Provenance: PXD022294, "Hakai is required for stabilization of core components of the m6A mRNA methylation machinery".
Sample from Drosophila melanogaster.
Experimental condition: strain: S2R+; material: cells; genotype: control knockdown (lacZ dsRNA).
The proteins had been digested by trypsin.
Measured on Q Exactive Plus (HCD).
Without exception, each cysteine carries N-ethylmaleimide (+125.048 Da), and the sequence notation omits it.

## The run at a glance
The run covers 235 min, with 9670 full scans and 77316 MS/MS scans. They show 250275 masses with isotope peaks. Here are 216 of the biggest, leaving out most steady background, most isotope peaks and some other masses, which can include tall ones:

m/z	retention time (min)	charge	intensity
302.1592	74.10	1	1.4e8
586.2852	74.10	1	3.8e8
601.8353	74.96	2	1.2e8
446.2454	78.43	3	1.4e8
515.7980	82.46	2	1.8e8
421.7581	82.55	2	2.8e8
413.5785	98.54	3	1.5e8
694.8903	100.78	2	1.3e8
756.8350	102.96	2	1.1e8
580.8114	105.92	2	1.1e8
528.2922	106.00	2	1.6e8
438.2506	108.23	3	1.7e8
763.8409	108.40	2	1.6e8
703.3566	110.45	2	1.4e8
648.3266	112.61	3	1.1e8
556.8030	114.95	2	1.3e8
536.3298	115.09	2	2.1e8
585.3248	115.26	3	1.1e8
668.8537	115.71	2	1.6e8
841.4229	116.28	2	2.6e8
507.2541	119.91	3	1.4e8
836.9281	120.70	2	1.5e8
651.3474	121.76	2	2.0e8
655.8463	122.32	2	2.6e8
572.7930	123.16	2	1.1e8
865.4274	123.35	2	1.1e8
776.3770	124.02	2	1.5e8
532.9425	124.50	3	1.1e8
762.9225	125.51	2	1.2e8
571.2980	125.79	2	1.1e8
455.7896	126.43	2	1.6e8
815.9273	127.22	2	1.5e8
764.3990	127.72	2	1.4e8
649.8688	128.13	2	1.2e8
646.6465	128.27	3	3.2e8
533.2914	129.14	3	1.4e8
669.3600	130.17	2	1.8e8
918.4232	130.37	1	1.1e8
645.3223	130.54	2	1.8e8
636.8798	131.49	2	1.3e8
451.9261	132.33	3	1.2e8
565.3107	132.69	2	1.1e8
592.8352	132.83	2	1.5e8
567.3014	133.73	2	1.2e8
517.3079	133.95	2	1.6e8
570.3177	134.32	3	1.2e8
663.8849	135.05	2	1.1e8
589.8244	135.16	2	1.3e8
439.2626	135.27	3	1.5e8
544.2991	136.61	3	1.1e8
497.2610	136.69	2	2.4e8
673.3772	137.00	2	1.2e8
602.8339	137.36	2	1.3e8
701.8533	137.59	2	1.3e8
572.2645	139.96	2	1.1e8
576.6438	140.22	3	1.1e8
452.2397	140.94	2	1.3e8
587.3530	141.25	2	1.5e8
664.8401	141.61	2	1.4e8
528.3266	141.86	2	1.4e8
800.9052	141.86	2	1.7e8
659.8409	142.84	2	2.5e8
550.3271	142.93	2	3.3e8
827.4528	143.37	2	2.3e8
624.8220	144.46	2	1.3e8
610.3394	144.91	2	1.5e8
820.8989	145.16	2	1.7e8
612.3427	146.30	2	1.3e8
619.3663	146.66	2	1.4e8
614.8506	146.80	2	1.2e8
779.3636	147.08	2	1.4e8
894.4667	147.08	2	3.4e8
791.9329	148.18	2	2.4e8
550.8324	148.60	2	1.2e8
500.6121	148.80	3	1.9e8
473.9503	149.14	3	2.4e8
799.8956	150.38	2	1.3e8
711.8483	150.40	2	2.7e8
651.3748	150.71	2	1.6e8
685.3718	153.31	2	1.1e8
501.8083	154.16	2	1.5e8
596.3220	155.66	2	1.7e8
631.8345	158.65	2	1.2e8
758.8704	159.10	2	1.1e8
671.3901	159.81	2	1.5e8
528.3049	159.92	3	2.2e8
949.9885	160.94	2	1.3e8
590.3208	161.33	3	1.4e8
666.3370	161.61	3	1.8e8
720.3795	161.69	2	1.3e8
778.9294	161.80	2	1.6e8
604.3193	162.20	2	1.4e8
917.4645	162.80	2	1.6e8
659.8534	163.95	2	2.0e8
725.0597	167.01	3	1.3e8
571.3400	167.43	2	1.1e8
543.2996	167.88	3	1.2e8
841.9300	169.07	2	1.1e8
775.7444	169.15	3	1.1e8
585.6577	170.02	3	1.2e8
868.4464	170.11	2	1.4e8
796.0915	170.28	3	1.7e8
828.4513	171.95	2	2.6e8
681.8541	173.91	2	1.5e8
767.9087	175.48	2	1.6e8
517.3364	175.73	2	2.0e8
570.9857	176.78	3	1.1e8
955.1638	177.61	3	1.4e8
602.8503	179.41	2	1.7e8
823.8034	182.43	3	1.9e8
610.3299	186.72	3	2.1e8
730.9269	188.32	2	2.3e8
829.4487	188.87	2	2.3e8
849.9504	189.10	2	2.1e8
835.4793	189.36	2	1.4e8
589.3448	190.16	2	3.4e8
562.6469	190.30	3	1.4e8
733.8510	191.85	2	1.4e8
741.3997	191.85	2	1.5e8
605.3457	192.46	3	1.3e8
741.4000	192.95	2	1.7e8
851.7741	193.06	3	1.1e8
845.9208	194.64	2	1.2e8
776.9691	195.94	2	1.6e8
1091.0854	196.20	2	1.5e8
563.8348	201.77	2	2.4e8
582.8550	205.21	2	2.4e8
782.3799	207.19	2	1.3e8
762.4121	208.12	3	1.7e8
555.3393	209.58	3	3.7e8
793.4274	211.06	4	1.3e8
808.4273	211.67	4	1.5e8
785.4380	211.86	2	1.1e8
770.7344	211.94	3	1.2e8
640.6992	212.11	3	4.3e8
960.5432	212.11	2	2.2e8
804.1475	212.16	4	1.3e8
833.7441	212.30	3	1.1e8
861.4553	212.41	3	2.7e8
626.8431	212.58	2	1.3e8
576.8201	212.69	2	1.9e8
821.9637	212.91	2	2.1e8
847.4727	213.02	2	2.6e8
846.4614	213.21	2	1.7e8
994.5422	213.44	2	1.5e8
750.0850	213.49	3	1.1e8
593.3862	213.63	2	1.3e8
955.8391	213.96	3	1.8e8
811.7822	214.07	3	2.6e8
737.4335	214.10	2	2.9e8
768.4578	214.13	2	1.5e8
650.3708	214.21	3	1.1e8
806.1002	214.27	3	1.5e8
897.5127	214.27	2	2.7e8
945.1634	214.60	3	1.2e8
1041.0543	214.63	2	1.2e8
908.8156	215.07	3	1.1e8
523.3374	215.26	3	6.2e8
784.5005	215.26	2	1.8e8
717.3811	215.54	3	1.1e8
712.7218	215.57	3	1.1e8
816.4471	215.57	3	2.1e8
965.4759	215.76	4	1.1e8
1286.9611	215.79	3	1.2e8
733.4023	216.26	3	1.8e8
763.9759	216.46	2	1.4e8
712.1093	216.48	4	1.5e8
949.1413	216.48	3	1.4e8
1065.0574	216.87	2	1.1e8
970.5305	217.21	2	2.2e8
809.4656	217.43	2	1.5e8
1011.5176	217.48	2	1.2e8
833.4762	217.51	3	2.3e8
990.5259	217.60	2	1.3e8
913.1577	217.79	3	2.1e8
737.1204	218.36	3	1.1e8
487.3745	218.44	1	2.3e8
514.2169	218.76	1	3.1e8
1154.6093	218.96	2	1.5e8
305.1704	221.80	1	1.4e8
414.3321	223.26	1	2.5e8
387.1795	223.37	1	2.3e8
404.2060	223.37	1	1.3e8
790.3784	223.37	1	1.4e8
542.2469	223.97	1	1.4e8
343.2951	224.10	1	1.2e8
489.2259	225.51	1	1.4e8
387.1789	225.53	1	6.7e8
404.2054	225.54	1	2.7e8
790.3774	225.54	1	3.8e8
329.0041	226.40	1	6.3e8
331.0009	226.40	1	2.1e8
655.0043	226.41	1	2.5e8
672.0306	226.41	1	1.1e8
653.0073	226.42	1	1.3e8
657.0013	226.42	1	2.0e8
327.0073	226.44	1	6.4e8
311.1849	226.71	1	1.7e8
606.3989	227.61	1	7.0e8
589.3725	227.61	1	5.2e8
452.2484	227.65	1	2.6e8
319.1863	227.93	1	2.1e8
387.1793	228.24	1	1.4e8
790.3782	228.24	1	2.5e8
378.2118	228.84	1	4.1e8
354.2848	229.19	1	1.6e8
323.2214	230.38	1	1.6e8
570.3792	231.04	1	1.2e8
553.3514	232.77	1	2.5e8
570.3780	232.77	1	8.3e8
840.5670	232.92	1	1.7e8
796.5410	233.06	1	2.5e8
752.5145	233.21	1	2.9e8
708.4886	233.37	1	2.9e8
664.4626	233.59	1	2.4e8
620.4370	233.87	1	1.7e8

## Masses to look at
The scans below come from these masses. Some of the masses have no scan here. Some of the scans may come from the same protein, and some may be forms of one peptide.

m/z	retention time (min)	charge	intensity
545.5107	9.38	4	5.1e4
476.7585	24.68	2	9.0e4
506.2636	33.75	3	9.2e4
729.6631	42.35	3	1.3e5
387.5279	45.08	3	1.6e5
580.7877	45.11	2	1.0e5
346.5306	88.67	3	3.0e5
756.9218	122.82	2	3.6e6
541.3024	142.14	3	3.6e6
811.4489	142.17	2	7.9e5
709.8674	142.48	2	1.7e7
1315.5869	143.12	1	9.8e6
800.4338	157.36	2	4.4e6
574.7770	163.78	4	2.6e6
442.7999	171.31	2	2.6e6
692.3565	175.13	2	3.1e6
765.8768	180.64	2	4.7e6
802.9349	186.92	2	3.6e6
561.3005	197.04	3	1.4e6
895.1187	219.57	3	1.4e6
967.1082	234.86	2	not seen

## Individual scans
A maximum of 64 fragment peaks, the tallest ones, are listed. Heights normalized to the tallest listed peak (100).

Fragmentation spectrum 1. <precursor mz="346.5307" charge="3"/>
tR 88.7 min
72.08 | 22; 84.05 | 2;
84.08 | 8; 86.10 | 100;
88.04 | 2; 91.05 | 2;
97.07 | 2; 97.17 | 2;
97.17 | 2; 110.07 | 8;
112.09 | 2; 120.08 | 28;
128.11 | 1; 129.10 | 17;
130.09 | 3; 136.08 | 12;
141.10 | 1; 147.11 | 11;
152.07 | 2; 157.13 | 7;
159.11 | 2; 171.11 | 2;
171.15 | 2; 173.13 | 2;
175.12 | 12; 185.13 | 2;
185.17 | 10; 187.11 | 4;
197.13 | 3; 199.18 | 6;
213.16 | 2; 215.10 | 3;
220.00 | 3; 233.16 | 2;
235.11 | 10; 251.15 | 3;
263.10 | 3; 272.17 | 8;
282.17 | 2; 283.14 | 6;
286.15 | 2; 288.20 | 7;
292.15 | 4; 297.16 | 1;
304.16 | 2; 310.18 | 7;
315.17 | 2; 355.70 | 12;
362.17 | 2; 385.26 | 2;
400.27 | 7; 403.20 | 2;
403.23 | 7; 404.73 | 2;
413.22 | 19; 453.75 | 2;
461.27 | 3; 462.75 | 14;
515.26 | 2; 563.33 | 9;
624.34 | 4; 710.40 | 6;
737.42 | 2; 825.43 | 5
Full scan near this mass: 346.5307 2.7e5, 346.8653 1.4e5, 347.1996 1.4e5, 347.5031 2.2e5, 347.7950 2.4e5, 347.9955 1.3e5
ID: LVDFYKPR
Match probability: 99%
Competing matches: none
From: SD16537p (rictor, Q7YU91)
Ions assigned:
72.08,imm. V
84.08,imm. K-NH3
86.10,imm. L/I
88.04,imm. D
112.09,imm. R-NH3
120.08,imm. F
136.08,imm. Y
175.12,y1
185.17,a2
187.11,internal-VD-CO
213.16,b2
215.10,internal-VD
235.11,internal-DF-CO
263.10,internal-DF
272.17,y2
282.17,y4(2+)
310.18,b3-H2O
355.70,y5(2+)
362.17,internal-VDF
400.27,y3
413.22,y6(2+)
453.75,y7-H2O(2+)
462.75,y7(2+)
563.33,y4
710.40,y5
825.43,y6

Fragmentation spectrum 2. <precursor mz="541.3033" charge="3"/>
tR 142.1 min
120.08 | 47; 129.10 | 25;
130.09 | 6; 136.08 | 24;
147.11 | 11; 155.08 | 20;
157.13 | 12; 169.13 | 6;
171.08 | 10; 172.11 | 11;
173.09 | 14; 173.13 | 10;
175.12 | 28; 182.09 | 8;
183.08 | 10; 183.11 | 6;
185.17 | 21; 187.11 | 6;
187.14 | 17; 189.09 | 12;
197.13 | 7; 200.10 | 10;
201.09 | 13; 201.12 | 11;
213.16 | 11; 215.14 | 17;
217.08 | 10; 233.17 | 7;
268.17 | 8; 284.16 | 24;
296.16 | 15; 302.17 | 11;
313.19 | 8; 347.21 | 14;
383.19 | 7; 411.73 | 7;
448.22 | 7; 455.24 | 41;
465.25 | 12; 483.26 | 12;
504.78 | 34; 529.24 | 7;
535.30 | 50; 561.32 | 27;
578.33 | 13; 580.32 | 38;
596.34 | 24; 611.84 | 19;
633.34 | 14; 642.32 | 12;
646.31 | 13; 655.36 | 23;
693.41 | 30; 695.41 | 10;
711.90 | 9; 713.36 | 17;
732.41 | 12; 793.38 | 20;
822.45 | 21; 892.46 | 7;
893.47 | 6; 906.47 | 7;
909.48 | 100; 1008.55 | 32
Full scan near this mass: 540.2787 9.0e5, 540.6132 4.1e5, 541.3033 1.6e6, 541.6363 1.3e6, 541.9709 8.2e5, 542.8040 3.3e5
ID: QALSTLVSEINYKR
Match probability: 99%
Competing matches: none
From: Bonus, isoform C (bon, A0A0B4KGE5)
Ions assigned:
136.08,imm. Y
171.08,internal-ST-H2O
172.11,a2
173.13,internal-LS-CO
175.12,y1
182.09,b2-H2O
183.08,b2-NH3
183.11,internal-LS-H2O
185.17,internal-LV-CO
187.11,internal-VS
187.14,internal-TL-CO
189.09,internal-ST
197.13,internal-TL-H2O
200.10,b2
201.12,internal-LS
213.16,internal-LV
215.14,internal-TL
217.08,internal-SE
284.16,internal-LST-H2O
296.16,b3-NH3
302.17,internal-LST
313.19,b3
347.21,y5(2+)
383.19,b4-NH3
411.73,y6(2+)
455.24,y7(2+)
483.26,b5-H2O
504.78,y8(2+)
535.30,precursor-H2O(3+)
561.32,y9(2+)
580.32,y4
596.34,b6-H2O
611.84,y10(2+)
655.36,y11(2+)
693.41,y5
695.41,b7-H2O
711.90,y12(2+)
822.45,y6
892.46,y7-NH3
909.48,y7
1008.55,y8

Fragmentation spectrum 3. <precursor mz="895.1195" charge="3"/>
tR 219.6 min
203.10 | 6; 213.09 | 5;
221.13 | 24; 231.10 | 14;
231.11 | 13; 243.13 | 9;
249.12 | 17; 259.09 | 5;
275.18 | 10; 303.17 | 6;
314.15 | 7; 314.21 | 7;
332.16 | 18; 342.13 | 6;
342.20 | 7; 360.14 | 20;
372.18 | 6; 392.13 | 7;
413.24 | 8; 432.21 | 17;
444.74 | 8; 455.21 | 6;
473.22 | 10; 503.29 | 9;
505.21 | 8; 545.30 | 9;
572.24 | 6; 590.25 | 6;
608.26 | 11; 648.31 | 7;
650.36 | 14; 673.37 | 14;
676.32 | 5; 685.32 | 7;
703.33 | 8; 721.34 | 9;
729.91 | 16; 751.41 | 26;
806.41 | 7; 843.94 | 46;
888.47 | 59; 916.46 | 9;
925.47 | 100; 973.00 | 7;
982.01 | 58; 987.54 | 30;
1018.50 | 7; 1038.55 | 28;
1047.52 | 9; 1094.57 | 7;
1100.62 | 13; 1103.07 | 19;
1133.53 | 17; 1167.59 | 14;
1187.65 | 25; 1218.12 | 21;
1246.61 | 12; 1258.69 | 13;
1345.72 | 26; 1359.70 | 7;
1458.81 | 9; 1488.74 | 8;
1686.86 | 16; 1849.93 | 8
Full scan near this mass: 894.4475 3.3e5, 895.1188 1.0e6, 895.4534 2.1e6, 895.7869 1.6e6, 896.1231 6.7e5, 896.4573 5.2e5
ID: FTTEELLYCLSASLVHTFTQVR
Match probability: 99%
Competing matches: none
From: SD16537p (rictor, Q7YU91)
Ions assigned:
203.10,internal-TT
213.09,internal-TE-H2O
221.13,a2
231.10,internal-TE
231.11,b2-H2O
243.13,internal-EL
249.12,b2
259.09,internal-EE
332.16,b3-H2O
342.13,internal-TEE-H2O
360.14,internal-TEE
372.18,internal-EEL
392.13,internal-YC
444.74,y7(2+)
473.22,internal-TEEL
503.29,y4
505.21,internal-LYC
590.25,b5-H2O
608.26,b5
650.36,y5
673.37,y12(2+)
703.33,b6-H2O
721.34,b6
729.91,y13(2+)
751.41,y6
843.94,y14(2+)
888.47,y7
916.46,y15-H2O(2+)
925.47,y15(2+)
973.00,y16-H2O(2+)
982.01,y16(2+)
987.54,y8
1038.55,y17(2+)
1100.62,y9
1103.07,y18(2+)
1167.59,y19(2+)
1187.65,y10
1218.12,y20(2+)
1246.61,b21-NH3(2+)
1258.69,y11
1345.72,y12
1458.81,y13
1686.86,y14
1849.93,y15

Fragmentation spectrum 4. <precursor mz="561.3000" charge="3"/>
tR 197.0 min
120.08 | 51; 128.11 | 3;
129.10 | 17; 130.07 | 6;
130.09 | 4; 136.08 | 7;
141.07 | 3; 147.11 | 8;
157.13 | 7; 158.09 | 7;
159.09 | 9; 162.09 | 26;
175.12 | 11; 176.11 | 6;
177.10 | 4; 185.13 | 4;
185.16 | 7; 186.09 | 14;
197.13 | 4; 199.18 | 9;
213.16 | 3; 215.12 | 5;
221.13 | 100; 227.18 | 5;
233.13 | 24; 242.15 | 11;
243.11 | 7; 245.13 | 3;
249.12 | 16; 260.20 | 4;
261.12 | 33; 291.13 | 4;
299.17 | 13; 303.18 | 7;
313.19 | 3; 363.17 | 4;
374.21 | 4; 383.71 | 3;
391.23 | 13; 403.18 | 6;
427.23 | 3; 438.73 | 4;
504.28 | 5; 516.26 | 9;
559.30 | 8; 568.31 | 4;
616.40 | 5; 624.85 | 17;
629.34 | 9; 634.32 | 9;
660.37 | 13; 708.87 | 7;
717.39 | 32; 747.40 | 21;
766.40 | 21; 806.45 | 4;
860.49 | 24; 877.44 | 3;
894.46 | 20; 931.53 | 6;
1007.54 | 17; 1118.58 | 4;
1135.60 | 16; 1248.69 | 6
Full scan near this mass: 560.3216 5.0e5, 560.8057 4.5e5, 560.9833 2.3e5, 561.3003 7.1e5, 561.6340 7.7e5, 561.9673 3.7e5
ID: TFNALQLQHLLCR
Match probability: 99%
Competing matches: none
From: SD16537p (rictor, Q7YU91)
Ions assigned:
120.08,imm. F
157.13,internal-AL-CO
158.09,y1-NH3
175.12,y1
185.13,internal-AL
186.09,internal-NA
199.18,internal-LL-CO
221.13,a2
227.18,internal-LL
242.15,internal-LQ
249.12,b2
299.17,internal-NAL
313.19,internal-ALQ
363.17,b3
383.71,y5(2+)
403.18,y2
427.23,internal-NALQ
504.28,y7(2+)
516.26,y3
568.31,y8(2+)
624.85,y9(2+)
629.34,y4
660.37,y10(2+)
708.87,y11-NH3(2+)
717.39,y11(2+)
766.40,y5
877.44,y6-NH3
894.46,y6
1007.54,y7
1118.58,y8-NH3
1135.60,y8
1248.69,y9

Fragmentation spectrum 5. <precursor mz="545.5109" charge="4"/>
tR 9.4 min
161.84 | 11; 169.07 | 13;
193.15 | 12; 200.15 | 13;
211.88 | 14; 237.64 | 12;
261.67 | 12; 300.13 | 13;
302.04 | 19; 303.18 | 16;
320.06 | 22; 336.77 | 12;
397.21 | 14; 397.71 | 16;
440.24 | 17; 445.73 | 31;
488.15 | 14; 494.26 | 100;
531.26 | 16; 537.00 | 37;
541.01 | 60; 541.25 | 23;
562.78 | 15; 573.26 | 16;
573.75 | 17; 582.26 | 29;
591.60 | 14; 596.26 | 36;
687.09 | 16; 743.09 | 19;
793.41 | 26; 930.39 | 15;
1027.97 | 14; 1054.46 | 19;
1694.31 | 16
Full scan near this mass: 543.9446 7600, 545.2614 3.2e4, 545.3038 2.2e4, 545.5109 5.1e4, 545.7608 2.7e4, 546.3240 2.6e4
ID: none found

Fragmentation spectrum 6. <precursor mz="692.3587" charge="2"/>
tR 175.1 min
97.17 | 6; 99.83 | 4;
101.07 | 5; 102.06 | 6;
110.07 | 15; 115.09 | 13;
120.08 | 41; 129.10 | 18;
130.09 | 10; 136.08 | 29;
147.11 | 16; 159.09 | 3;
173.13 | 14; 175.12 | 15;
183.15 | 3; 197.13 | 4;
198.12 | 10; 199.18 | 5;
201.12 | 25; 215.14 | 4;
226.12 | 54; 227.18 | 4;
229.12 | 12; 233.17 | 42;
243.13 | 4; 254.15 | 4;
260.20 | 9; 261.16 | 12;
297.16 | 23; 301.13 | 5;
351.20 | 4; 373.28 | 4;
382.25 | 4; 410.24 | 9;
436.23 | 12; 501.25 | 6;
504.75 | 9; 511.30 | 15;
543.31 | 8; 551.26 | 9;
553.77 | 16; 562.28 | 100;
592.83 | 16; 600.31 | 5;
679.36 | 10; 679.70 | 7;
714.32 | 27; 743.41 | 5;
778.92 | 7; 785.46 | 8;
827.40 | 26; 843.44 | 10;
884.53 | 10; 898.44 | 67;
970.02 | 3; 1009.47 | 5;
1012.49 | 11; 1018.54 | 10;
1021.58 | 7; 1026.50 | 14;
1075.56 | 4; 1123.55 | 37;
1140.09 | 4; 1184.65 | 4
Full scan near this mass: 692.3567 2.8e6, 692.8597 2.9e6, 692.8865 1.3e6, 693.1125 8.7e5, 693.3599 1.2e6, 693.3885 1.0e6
ID: FLPQALYDNFR
Match probability: 99%
Competing matches: none
From: SD16537p (rictor, Q7YU91)
Ions assigned:
101.07,imm. Q
120.08,imm. F
136.08,imm. Y
175.12,y1
198.12,internal-PQ-CO
226.12,internal-PQ
233.17,a2
261.16,b2
297.16,internal-PQA
410.24,internal-LPQA
436.23,y3
504.75,y8-H2O(2+)
551.26,y4
553.77,y9-NH3(2+)
562.28,y9(2+)
714.32,y5
827.40,y6
898.44,y7
1009.47,y8-NH3
1026.50,y8
1123.55,y9
Likely interfering peptide: SLYHVCALLLK [z=2] - y1 147.11, b2 201.12, y2 260.20, y3 373.28, b4 501.25, b5 600.31, y6 785.46, y7 884.53, b8 1012.49, y8 1021.58, y9 1184.65

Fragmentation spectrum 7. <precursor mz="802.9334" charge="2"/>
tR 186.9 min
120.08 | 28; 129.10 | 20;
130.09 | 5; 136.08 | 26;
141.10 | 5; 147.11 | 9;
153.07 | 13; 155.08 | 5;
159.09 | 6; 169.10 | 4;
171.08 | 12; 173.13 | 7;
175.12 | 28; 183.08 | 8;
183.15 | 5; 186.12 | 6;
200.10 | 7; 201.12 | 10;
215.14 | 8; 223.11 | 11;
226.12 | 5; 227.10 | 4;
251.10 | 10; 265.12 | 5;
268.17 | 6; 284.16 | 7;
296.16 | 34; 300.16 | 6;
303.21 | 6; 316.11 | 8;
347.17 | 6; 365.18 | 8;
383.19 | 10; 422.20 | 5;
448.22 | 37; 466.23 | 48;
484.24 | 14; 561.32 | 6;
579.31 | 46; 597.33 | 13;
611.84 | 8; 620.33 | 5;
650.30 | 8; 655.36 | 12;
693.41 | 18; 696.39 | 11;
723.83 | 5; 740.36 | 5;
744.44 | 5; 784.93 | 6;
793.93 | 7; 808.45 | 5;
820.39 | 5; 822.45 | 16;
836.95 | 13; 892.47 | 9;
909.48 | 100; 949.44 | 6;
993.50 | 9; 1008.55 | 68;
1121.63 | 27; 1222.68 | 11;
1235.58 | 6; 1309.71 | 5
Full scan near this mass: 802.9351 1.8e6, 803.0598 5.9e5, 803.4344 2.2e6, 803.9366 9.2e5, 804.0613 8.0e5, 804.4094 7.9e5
Compared with scan 2, the neutral mass is about 17.04 Da lighter. Shared peaks include that scan's y1, y5, y6, y7, y8, y9(2+), y10(2+) and y11(2+).
ID: (-17.03)-QALSTLVSEINYKR
Match probability: 99%
Competing matches: none
From: Bonus, isoform C (bon, A0A0B4KGE5)
Ions assigned:
136.08,imm. Y
155.08,a2
173.13,internal-LS-CO
175.12,y1
183.08,b2
201.12,internal-LS
215.14,internal-TL
268.17,a3
296.16,b3
303.21,y2
365.18,b4-H2O
383.19,b4
466.23,b5-H2O
484.24,b5
561.32,y9(2+)
579.31,b6-H2O
597.33,b6
611.84,y10(2+)
655.36,y11(2+)
693.41,y5
696.39,b7
793.93,precursor-H2O(2+)
822.45,y6
909.48,y7
1008.55,y8
1121.63,y9
1222.68,y10
1309.71,y11

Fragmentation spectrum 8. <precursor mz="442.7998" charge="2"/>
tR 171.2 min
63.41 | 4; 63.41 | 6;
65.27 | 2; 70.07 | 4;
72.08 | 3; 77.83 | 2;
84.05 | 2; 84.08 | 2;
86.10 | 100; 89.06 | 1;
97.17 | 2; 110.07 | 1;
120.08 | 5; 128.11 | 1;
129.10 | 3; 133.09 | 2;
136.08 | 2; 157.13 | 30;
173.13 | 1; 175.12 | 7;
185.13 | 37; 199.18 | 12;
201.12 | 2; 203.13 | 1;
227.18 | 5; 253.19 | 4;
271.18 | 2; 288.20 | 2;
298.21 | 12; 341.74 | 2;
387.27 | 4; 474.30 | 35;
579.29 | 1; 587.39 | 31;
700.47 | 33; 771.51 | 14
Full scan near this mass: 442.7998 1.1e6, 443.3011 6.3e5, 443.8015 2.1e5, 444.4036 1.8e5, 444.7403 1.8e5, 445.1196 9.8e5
ID: LALLSVLR
Match probability: 99%
Competing matches: none
From: SD16537p (rictor, Q7YU91)
Ions assigned:
72.08,imm. V
86.10,imm. L/I
157.13,a2
173.13,internal-LS-CO
175.12,y1
185.13,b2
199.18,internal-LL-CO
201.12,internal-LS
227.18,internal-LL
271.18,y2-NH3
288.20,y2
298.21,b3
341.74,y6-H2O(2+)
387.27,y3
474.30,y4
587.39,y5
700.47,y6
771.51,y7

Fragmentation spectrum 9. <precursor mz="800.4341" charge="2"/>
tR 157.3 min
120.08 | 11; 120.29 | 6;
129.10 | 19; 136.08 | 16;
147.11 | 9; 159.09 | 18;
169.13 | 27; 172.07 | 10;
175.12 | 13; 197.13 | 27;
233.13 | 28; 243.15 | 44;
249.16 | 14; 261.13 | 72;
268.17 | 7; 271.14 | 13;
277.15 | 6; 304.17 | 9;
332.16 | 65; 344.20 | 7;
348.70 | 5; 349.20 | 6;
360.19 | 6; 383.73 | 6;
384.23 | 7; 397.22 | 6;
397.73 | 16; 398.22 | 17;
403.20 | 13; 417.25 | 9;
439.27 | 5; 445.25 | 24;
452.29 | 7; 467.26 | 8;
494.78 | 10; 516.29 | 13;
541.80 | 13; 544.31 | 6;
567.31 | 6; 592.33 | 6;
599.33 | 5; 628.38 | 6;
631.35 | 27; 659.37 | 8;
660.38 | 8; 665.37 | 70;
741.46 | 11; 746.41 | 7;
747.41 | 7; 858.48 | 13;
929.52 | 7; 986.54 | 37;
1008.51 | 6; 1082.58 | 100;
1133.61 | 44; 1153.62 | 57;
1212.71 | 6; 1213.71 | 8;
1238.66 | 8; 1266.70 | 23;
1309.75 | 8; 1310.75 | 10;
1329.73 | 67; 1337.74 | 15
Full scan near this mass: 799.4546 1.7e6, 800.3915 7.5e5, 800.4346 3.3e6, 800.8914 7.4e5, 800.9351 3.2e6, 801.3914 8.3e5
ID: GGGVPVFGANIGAGSLAR
Match probability: 90%
Competing matches: none
From: ENL/AF9-related, isoform B (ear, A0A0B4KG69)
Ions assigned:
120.08,imm. F
172.07,b3
175.12,y1
243.15,a4
271.14,b4
344.20,internal-PVF
439.27,a6
467.26,b6
567.31,y12(2+)
631.35,y7
665.37,y14(2+)
858.48,y9
929.52,y10
986.54,y11
1133.61,y12
1329.73,y14

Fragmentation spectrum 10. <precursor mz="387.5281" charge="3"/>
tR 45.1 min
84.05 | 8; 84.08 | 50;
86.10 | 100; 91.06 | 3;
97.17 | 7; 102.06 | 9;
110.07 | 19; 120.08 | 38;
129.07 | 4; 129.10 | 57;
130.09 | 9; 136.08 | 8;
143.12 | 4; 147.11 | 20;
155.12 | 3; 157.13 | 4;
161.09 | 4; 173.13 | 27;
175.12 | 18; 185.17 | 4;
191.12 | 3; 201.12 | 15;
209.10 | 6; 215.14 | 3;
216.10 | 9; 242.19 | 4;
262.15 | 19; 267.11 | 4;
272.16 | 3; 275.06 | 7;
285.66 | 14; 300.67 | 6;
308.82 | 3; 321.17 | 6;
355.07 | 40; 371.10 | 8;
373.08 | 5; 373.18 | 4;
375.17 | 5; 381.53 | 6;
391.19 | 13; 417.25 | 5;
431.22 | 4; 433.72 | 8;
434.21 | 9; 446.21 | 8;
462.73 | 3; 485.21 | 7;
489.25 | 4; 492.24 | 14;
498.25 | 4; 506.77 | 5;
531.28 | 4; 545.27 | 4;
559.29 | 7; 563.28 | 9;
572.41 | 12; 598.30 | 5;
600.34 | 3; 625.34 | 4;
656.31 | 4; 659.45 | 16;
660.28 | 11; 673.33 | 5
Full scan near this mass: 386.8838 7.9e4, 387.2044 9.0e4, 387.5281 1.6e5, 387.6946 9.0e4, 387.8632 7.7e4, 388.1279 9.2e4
ID: FAHEIATESR
Match probability: 99%
Competing matches: none
From: Bonus, isoform C (bon, A0A0B4KGE5)
Ions assigned:
84.05,imm. E-H2O
86.10,imm. L/I
102.06,imm. E
110.07,imm. H
120.08,imm. F
175.12,y1
191.12,a2
262.15,y2
373.18,y3-H2O
381.53,precursor-H2O(3+)
391.19,y3
462.73,y8-H2O(2+)
485.21,b4
492.24,y4
498.25,y9-H2O(2+)
545.27,y5-H2O
563.28,y5
598.30,b5

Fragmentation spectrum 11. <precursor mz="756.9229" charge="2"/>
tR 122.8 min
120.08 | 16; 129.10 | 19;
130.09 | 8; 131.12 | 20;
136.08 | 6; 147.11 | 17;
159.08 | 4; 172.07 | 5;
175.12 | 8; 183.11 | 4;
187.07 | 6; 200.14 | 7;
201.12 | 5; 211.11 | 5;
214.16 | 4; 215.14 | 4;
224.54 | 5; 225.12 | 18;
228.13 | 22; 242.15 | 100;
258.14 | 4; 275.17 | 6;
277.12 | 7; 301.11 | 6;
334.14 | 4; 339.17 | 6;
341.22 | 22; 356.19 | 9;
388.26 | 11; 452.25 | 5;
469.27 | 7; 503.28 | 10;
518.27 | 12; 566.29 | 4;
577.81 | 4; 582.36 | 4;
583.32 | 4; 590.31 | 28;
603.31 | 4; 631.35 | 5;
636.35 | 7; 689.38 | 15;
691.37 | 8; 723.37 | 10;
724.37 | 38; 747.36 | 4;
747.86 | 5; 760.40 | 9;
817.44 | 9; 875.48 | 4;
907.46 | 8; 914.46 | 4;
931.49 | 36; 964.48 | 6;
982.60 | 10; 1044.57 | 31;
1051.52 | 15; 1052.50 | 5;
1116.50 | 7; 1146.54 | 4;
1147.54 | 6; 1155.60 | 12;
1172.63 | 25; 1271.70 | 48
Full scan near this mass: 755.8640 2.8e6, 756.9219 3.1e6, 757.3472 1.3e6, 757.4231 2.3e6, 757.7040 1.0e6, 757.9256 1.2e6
ID: IQVQLNQVSDLQK
Match probability: 99%
Competing matches: none
From: Bonus, isoform C (bon, A0A0B4KGE5)
Ions assigned:
129.10,y1-H2O
130.09,y1-NH3
147.11,y1
200.14,internal-QV-CO
214.16,a2
225.12,b2-NH3
228.13,internal-QV
242.15,b2
258.14,y2-NH3
275.17,y2
341.22,b3
356.19,internal-QVQ
388.26,y3
452.25,b4-NH3
469.27,b4
503.28,y4
577.81,y10-H2O(2+)
582.36,b5
590.31,y5
636.35,y11(2+)
689.38,y6
691.37,y12-H2O(2+)
817.44,y7
914.46,y8-NH3
931.49,y8
1044.57,y9
1155.60,y10-NH3
1172.63,y10
1271.70,y11

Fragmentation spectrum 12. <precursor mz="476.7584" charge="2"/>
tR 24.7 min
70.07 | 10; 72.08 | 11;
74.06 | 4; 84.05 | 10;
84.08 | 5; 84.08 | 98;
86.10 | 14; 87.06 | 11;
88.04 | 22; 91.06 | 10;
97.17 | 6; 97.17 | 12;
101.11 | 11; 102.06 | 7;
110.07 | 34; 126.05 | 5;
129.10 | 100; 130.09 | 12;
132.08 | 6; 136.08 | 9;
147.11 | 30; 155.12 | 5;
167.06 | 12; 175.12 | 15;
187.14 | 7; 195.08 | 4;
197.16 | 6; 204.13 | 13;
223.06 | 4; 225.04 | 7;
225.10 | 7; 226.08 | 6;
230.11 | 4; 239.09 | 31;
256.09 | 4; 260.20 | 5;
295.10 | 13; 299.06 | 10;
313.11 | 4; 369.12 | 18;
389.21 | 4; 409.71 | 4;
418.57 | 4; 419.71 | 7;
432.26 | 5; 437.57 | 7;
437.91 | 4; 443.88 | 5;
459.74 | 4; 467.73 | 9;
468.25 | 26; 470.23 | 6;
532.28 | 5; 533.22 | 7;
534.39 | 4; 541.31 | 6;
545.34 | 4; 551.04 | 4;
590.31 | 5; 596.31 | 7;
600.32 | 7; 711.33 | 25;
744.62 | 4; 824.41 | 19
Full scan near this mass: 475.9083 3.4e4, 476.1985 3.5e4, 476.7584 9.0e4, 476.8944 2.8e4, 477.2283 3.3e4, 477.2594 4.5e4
ID: KLDYTQGK
Match probability: 90%
Competing matches: none
From: SD16537p (rictor, Q7YU91)
Ions assigned:
74.06,imm. T
84.05,imm. Q-NH3
84.08,imm. K-NH3
86.10,imm. L/I
88.04,imm. D
101.11,a1
129.10,y1-H2O
130.09,y1-NH3
136.08,imm. Y
147.11,y1
204.13,y2
468.25,precursor-NH3(2+)
596.31,y5
711.33,y6
824.41,y7

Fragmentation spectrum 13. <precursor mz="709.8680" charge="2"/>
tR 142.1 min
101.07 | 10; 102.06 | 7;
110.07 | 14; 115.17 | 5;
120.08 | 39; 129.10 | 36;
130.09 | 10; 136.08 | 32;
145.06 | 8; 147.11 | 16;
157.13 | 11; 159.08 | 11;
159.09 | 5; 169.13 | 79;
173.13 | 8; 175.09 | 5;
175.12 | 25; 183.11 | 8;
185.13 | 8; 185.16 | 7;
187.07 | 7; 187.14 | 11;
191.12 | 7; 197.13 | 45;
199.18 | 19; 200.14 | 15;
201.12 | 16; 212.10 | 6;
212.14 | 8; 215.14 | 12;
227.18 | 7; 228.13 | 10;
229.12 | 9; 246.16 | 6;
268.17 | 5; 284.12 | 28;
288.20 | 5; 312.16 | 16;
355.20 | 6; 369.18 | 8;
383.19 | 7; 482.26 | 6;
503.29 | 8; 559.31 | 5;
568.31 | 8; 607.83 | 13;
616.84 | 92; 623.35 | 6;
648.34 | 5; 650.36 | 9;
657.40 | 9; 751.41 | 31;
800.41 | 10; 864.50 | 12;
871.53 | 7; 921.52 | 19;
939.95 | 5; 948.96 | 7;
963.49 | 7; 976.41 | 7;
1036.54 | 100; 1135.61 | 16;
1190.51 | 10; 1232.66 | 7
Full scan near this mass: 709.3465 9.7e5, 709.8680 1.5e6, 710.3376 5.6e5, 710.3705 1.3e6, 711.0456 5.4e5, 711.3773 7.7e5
ID: no reliable match

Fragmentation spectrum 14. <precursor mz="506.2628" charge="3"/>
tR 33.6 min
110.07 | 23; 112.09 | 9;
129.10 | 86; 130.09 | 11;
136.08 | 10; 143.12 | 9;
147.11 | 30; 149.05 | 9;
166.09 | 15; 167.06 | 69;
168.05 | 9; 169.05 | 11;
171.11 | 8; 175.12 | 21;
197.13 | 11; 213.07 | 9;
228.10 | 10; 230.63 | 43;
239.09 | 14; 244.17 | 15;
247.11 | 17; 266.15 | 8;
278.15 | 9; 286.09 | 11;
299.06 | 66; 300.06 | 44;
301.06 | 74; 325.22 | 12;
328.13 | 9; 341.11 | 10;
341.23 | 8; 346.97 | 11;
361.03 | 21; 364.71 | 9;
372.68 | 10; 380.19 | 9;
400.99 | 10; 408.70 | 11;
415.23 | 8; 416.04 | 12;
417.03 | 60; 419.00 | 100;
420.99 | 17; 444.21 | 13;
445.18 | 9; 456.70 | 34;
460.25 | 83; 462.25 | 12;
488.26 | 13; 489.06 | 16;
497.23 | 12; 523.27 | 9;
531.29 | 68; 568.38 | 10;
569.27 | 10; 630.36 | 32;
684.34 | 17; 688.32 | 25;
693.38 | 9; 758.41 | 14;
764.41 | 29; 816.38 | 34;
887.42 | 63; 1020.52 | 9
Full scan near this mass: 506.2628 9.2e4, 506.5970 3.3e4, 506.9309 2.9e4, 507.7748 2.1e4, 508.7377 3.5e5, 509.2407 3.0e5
ID: KTANDSAAGAVAPTSR
Match probability: 99%
Competing matches: none
From: ENL/AF9-related, isoform B (ear, A0A0B4KG69)
Ions assigned:
112.09,imm. R-NH3
175.12,y1
230.63,y4(2+)
266.15,y5(2+)
380.19,b8(2+)
408.70,b9(2+)
415.23,b4
444.21,b10(2+)
460.25,y4
531.29,y5
569.27,b13-NH3(2+)
630.36,y6
688.32,b7
758.41,y8
816.38,b9
887.42,b10

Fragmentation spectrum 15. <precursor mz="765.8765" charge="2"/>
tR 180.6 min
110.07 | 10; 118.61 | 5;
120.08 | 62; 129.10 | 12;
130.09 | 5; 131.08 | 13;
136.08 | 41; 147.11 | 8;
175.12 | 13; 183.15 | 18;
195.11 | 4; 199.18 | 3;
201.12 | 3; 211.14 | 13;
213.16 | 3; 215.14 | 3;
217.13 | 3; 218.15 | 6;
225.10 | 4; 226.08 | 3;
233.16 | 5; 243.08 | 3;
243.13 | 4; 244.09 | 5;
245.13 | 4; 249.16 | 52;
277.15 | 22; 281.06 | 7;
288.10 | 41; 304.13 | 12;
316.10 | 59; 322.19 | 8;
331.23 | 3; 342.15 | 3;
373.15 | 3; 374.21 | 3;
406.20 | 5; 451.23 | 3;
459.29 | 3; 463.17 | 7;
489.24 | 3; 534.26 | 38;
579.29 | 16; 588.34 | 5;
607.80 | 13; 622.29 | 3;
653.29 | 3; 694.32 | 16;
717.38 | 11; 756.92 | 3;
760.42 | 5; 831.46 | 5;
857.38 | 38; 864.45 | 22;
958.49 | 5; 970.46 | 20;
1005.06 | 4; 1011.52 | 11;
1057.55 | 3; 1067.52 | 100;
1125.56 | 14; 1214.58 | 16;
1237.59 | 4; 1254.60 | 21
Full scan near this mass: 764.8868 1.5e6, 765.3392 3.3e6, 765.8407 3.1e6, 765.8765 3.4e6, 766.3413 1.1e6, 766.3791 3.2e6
ID: YLENFFEEQLAK
Match probability: 99%
Competing matches: none
From: Bonus, isoform C (bon, A0A0B4KGE5)
Ions assigned:
120.08,imm. F
129.10,y1-H2O
130.09,y1-NH3
136.08,imm. Y
147.11,y1
201.12,y2-NH3
218.15,y2
249.16,a2
277.15,b2
331.23,y3
406.20,b3
459.29,y4
588.34,y5
717.38,y6
864.45,y7
1011.52,y8
1125.56,y9
1254.60,y10
Likely interfering peptide: SCFPLYDQEFR [z=2] - y1 175.12, b2 316.10, y2 322.19, y3 451.23, b3 463.17, y4 579.29, y5 694.32, y6 857.38, y7 970.46, y8 1067.52, y9 1214.58

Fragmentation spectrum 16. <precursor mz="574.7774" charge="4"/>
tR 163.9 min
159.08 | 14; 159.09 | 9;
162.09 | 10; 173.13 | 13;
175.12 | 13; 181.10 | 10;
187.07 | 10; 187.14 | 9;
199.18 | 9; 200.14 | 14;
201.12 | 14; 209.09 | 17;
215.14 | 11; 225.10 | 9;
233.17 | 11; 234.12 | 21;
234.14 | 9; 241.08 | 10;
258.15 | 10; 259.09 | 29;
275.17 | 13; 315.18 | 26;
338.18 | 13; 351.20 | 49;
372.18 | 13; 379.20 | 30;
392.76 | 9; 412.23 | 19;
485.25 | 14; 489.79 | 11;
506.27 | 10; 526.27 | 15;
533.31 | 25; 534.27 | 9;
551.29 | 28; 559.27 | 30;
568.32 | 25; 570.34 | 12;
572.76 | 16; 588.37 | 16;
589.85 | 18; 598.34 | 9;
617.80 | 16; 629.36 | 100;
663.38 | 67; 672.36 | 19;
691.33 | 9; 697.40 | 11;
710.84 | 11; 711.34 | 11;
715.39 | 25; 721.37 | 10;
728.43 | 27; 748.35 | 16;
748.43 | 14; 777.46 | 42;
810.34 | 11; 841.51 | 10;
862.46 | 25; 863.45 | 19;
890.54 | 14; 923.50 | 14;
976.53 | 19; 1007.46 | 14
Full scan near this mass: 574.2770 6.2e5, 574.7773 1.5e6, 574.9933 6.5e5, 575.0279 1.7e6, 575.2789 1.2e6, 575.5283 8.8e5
ID: no peptide assigned

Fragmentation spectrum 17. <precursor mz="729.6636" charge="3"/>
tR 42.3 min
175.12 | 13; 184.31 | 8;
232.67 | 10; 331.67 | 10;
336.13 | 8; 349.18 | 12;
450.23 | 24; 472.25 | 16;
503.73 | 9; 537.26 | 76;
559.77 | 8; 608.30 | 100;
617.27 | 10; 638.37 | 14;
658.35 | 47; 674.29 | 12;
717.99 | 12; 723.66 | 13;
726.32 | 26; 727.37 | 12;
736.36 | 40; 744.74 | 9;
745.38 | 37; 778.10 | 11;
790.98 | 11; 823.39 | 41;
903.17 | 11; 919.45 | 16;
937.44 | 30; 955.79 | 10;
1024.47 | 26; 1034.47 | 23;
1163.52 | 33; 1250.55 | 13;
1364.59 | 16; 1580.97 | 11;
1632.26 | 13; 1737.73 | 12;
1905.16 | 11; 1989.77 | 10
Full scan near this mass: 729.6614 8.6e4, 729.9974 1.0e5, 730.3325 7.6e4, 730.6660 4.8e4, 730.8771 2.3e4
ID: SRLDSVSSSDESNSQASTSSR
Match probability: 99%
Competing matches: none
From: SD16537p (rictor, Q7YU91)
Ions assigned:
175.12,y1
349.18,y3
450.23,y4
472.25,b4
503.73,y10-H2O(2+)
537.26,y5
608.30,y6
617.27,b12-NH3(2+)
658.35,b6
723.66,precursor-H2O(3+)
726.32,b14(2+)
727.37,b7-H2O
736.36,y7
745.38,b7
823.39,y8
919.45,b9
937.44,y9
1024.47,y10
1034.47,b10
1163.52,b11
1250.55,b12
1364.59,b13

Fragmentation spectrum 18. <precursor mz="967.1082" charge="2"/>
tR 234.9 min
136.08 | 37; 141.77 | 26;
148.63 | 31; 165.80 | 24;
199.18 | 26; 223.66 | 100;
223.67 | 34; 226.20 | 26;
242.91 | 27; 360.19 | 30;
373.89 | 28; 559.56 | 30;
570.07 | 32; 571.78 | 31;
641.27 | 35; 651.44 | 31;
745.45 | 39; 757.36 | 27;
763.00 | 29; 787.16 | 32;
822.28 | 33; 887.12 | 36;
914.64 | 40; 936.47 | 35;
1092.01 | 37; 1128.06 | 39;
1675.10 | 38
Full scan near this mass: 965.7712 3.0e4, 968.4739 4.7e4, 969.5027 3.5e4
ID: no confident match

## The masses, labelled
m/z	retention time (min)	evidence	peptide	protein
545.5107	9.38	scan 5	unknown	-
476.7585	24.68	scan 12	KLDYTQGK	rictor
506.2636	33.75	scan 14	KTANDSAAGAVAPTSR	ear
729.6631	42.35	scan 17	SRLDSVSSSDESNSQASTSSR	rictor
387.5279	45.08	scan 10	FAHEIATESR	bon
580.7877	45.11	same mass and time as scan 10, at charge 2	FAHEIATESR	bon
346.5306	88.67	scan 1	LVDFYKPR	rictor
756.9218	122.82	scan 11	IQVQLNQVSDLQK	bon
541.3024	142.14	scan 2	QALSTLVSEINYKR	bon
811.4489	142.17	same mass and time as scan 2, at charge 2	QALSTLVSEINYKR	bon
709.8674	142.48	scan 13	unknown	-
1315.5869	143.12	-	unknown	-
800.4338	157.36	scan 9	GGGVPVFGANIGAGSLAR	ear
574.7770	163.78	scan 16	unknown	-
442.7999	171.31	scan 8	LALLSVLR	rictor
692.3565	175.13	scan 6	FLPQALYDNFR	rictor
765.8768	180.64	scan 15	YLENFFEEQLAK	bon
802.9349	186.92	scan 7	(-17.03)-QALSTLVSEINYKR	bon
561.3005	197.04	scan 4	TFNALQLQHLLCR	rictor
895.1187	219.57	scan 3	FTTEELLYCLSASLVHTFTQVR	rictor
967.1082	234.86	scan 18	unknown	-

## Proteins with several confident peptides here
- Scans 1, 3, 4, 6, 8, 12 and 17: 7 peptides of SD16537p (rictor, Q7YU91). These scans cover residues 84-105, 124-136, 286-293, 544-564, 573-583, 619-626 and 631-638 of its 1936 residues.
- Scans 2, 7, 10, 11 and 15: 4 peptides of Bonus, isoform C (bon, A0A0B4KGE5). These scans cover residues 275-298, 422-434 and 1057-1068 of its 1207 residues.
- Scans 9 and 14: 2 peptides of ENL/AF9-related, isoform B (ear, A0A0B4KG69). These scans cover residues 135-152 and 358-373 of its 945 residues.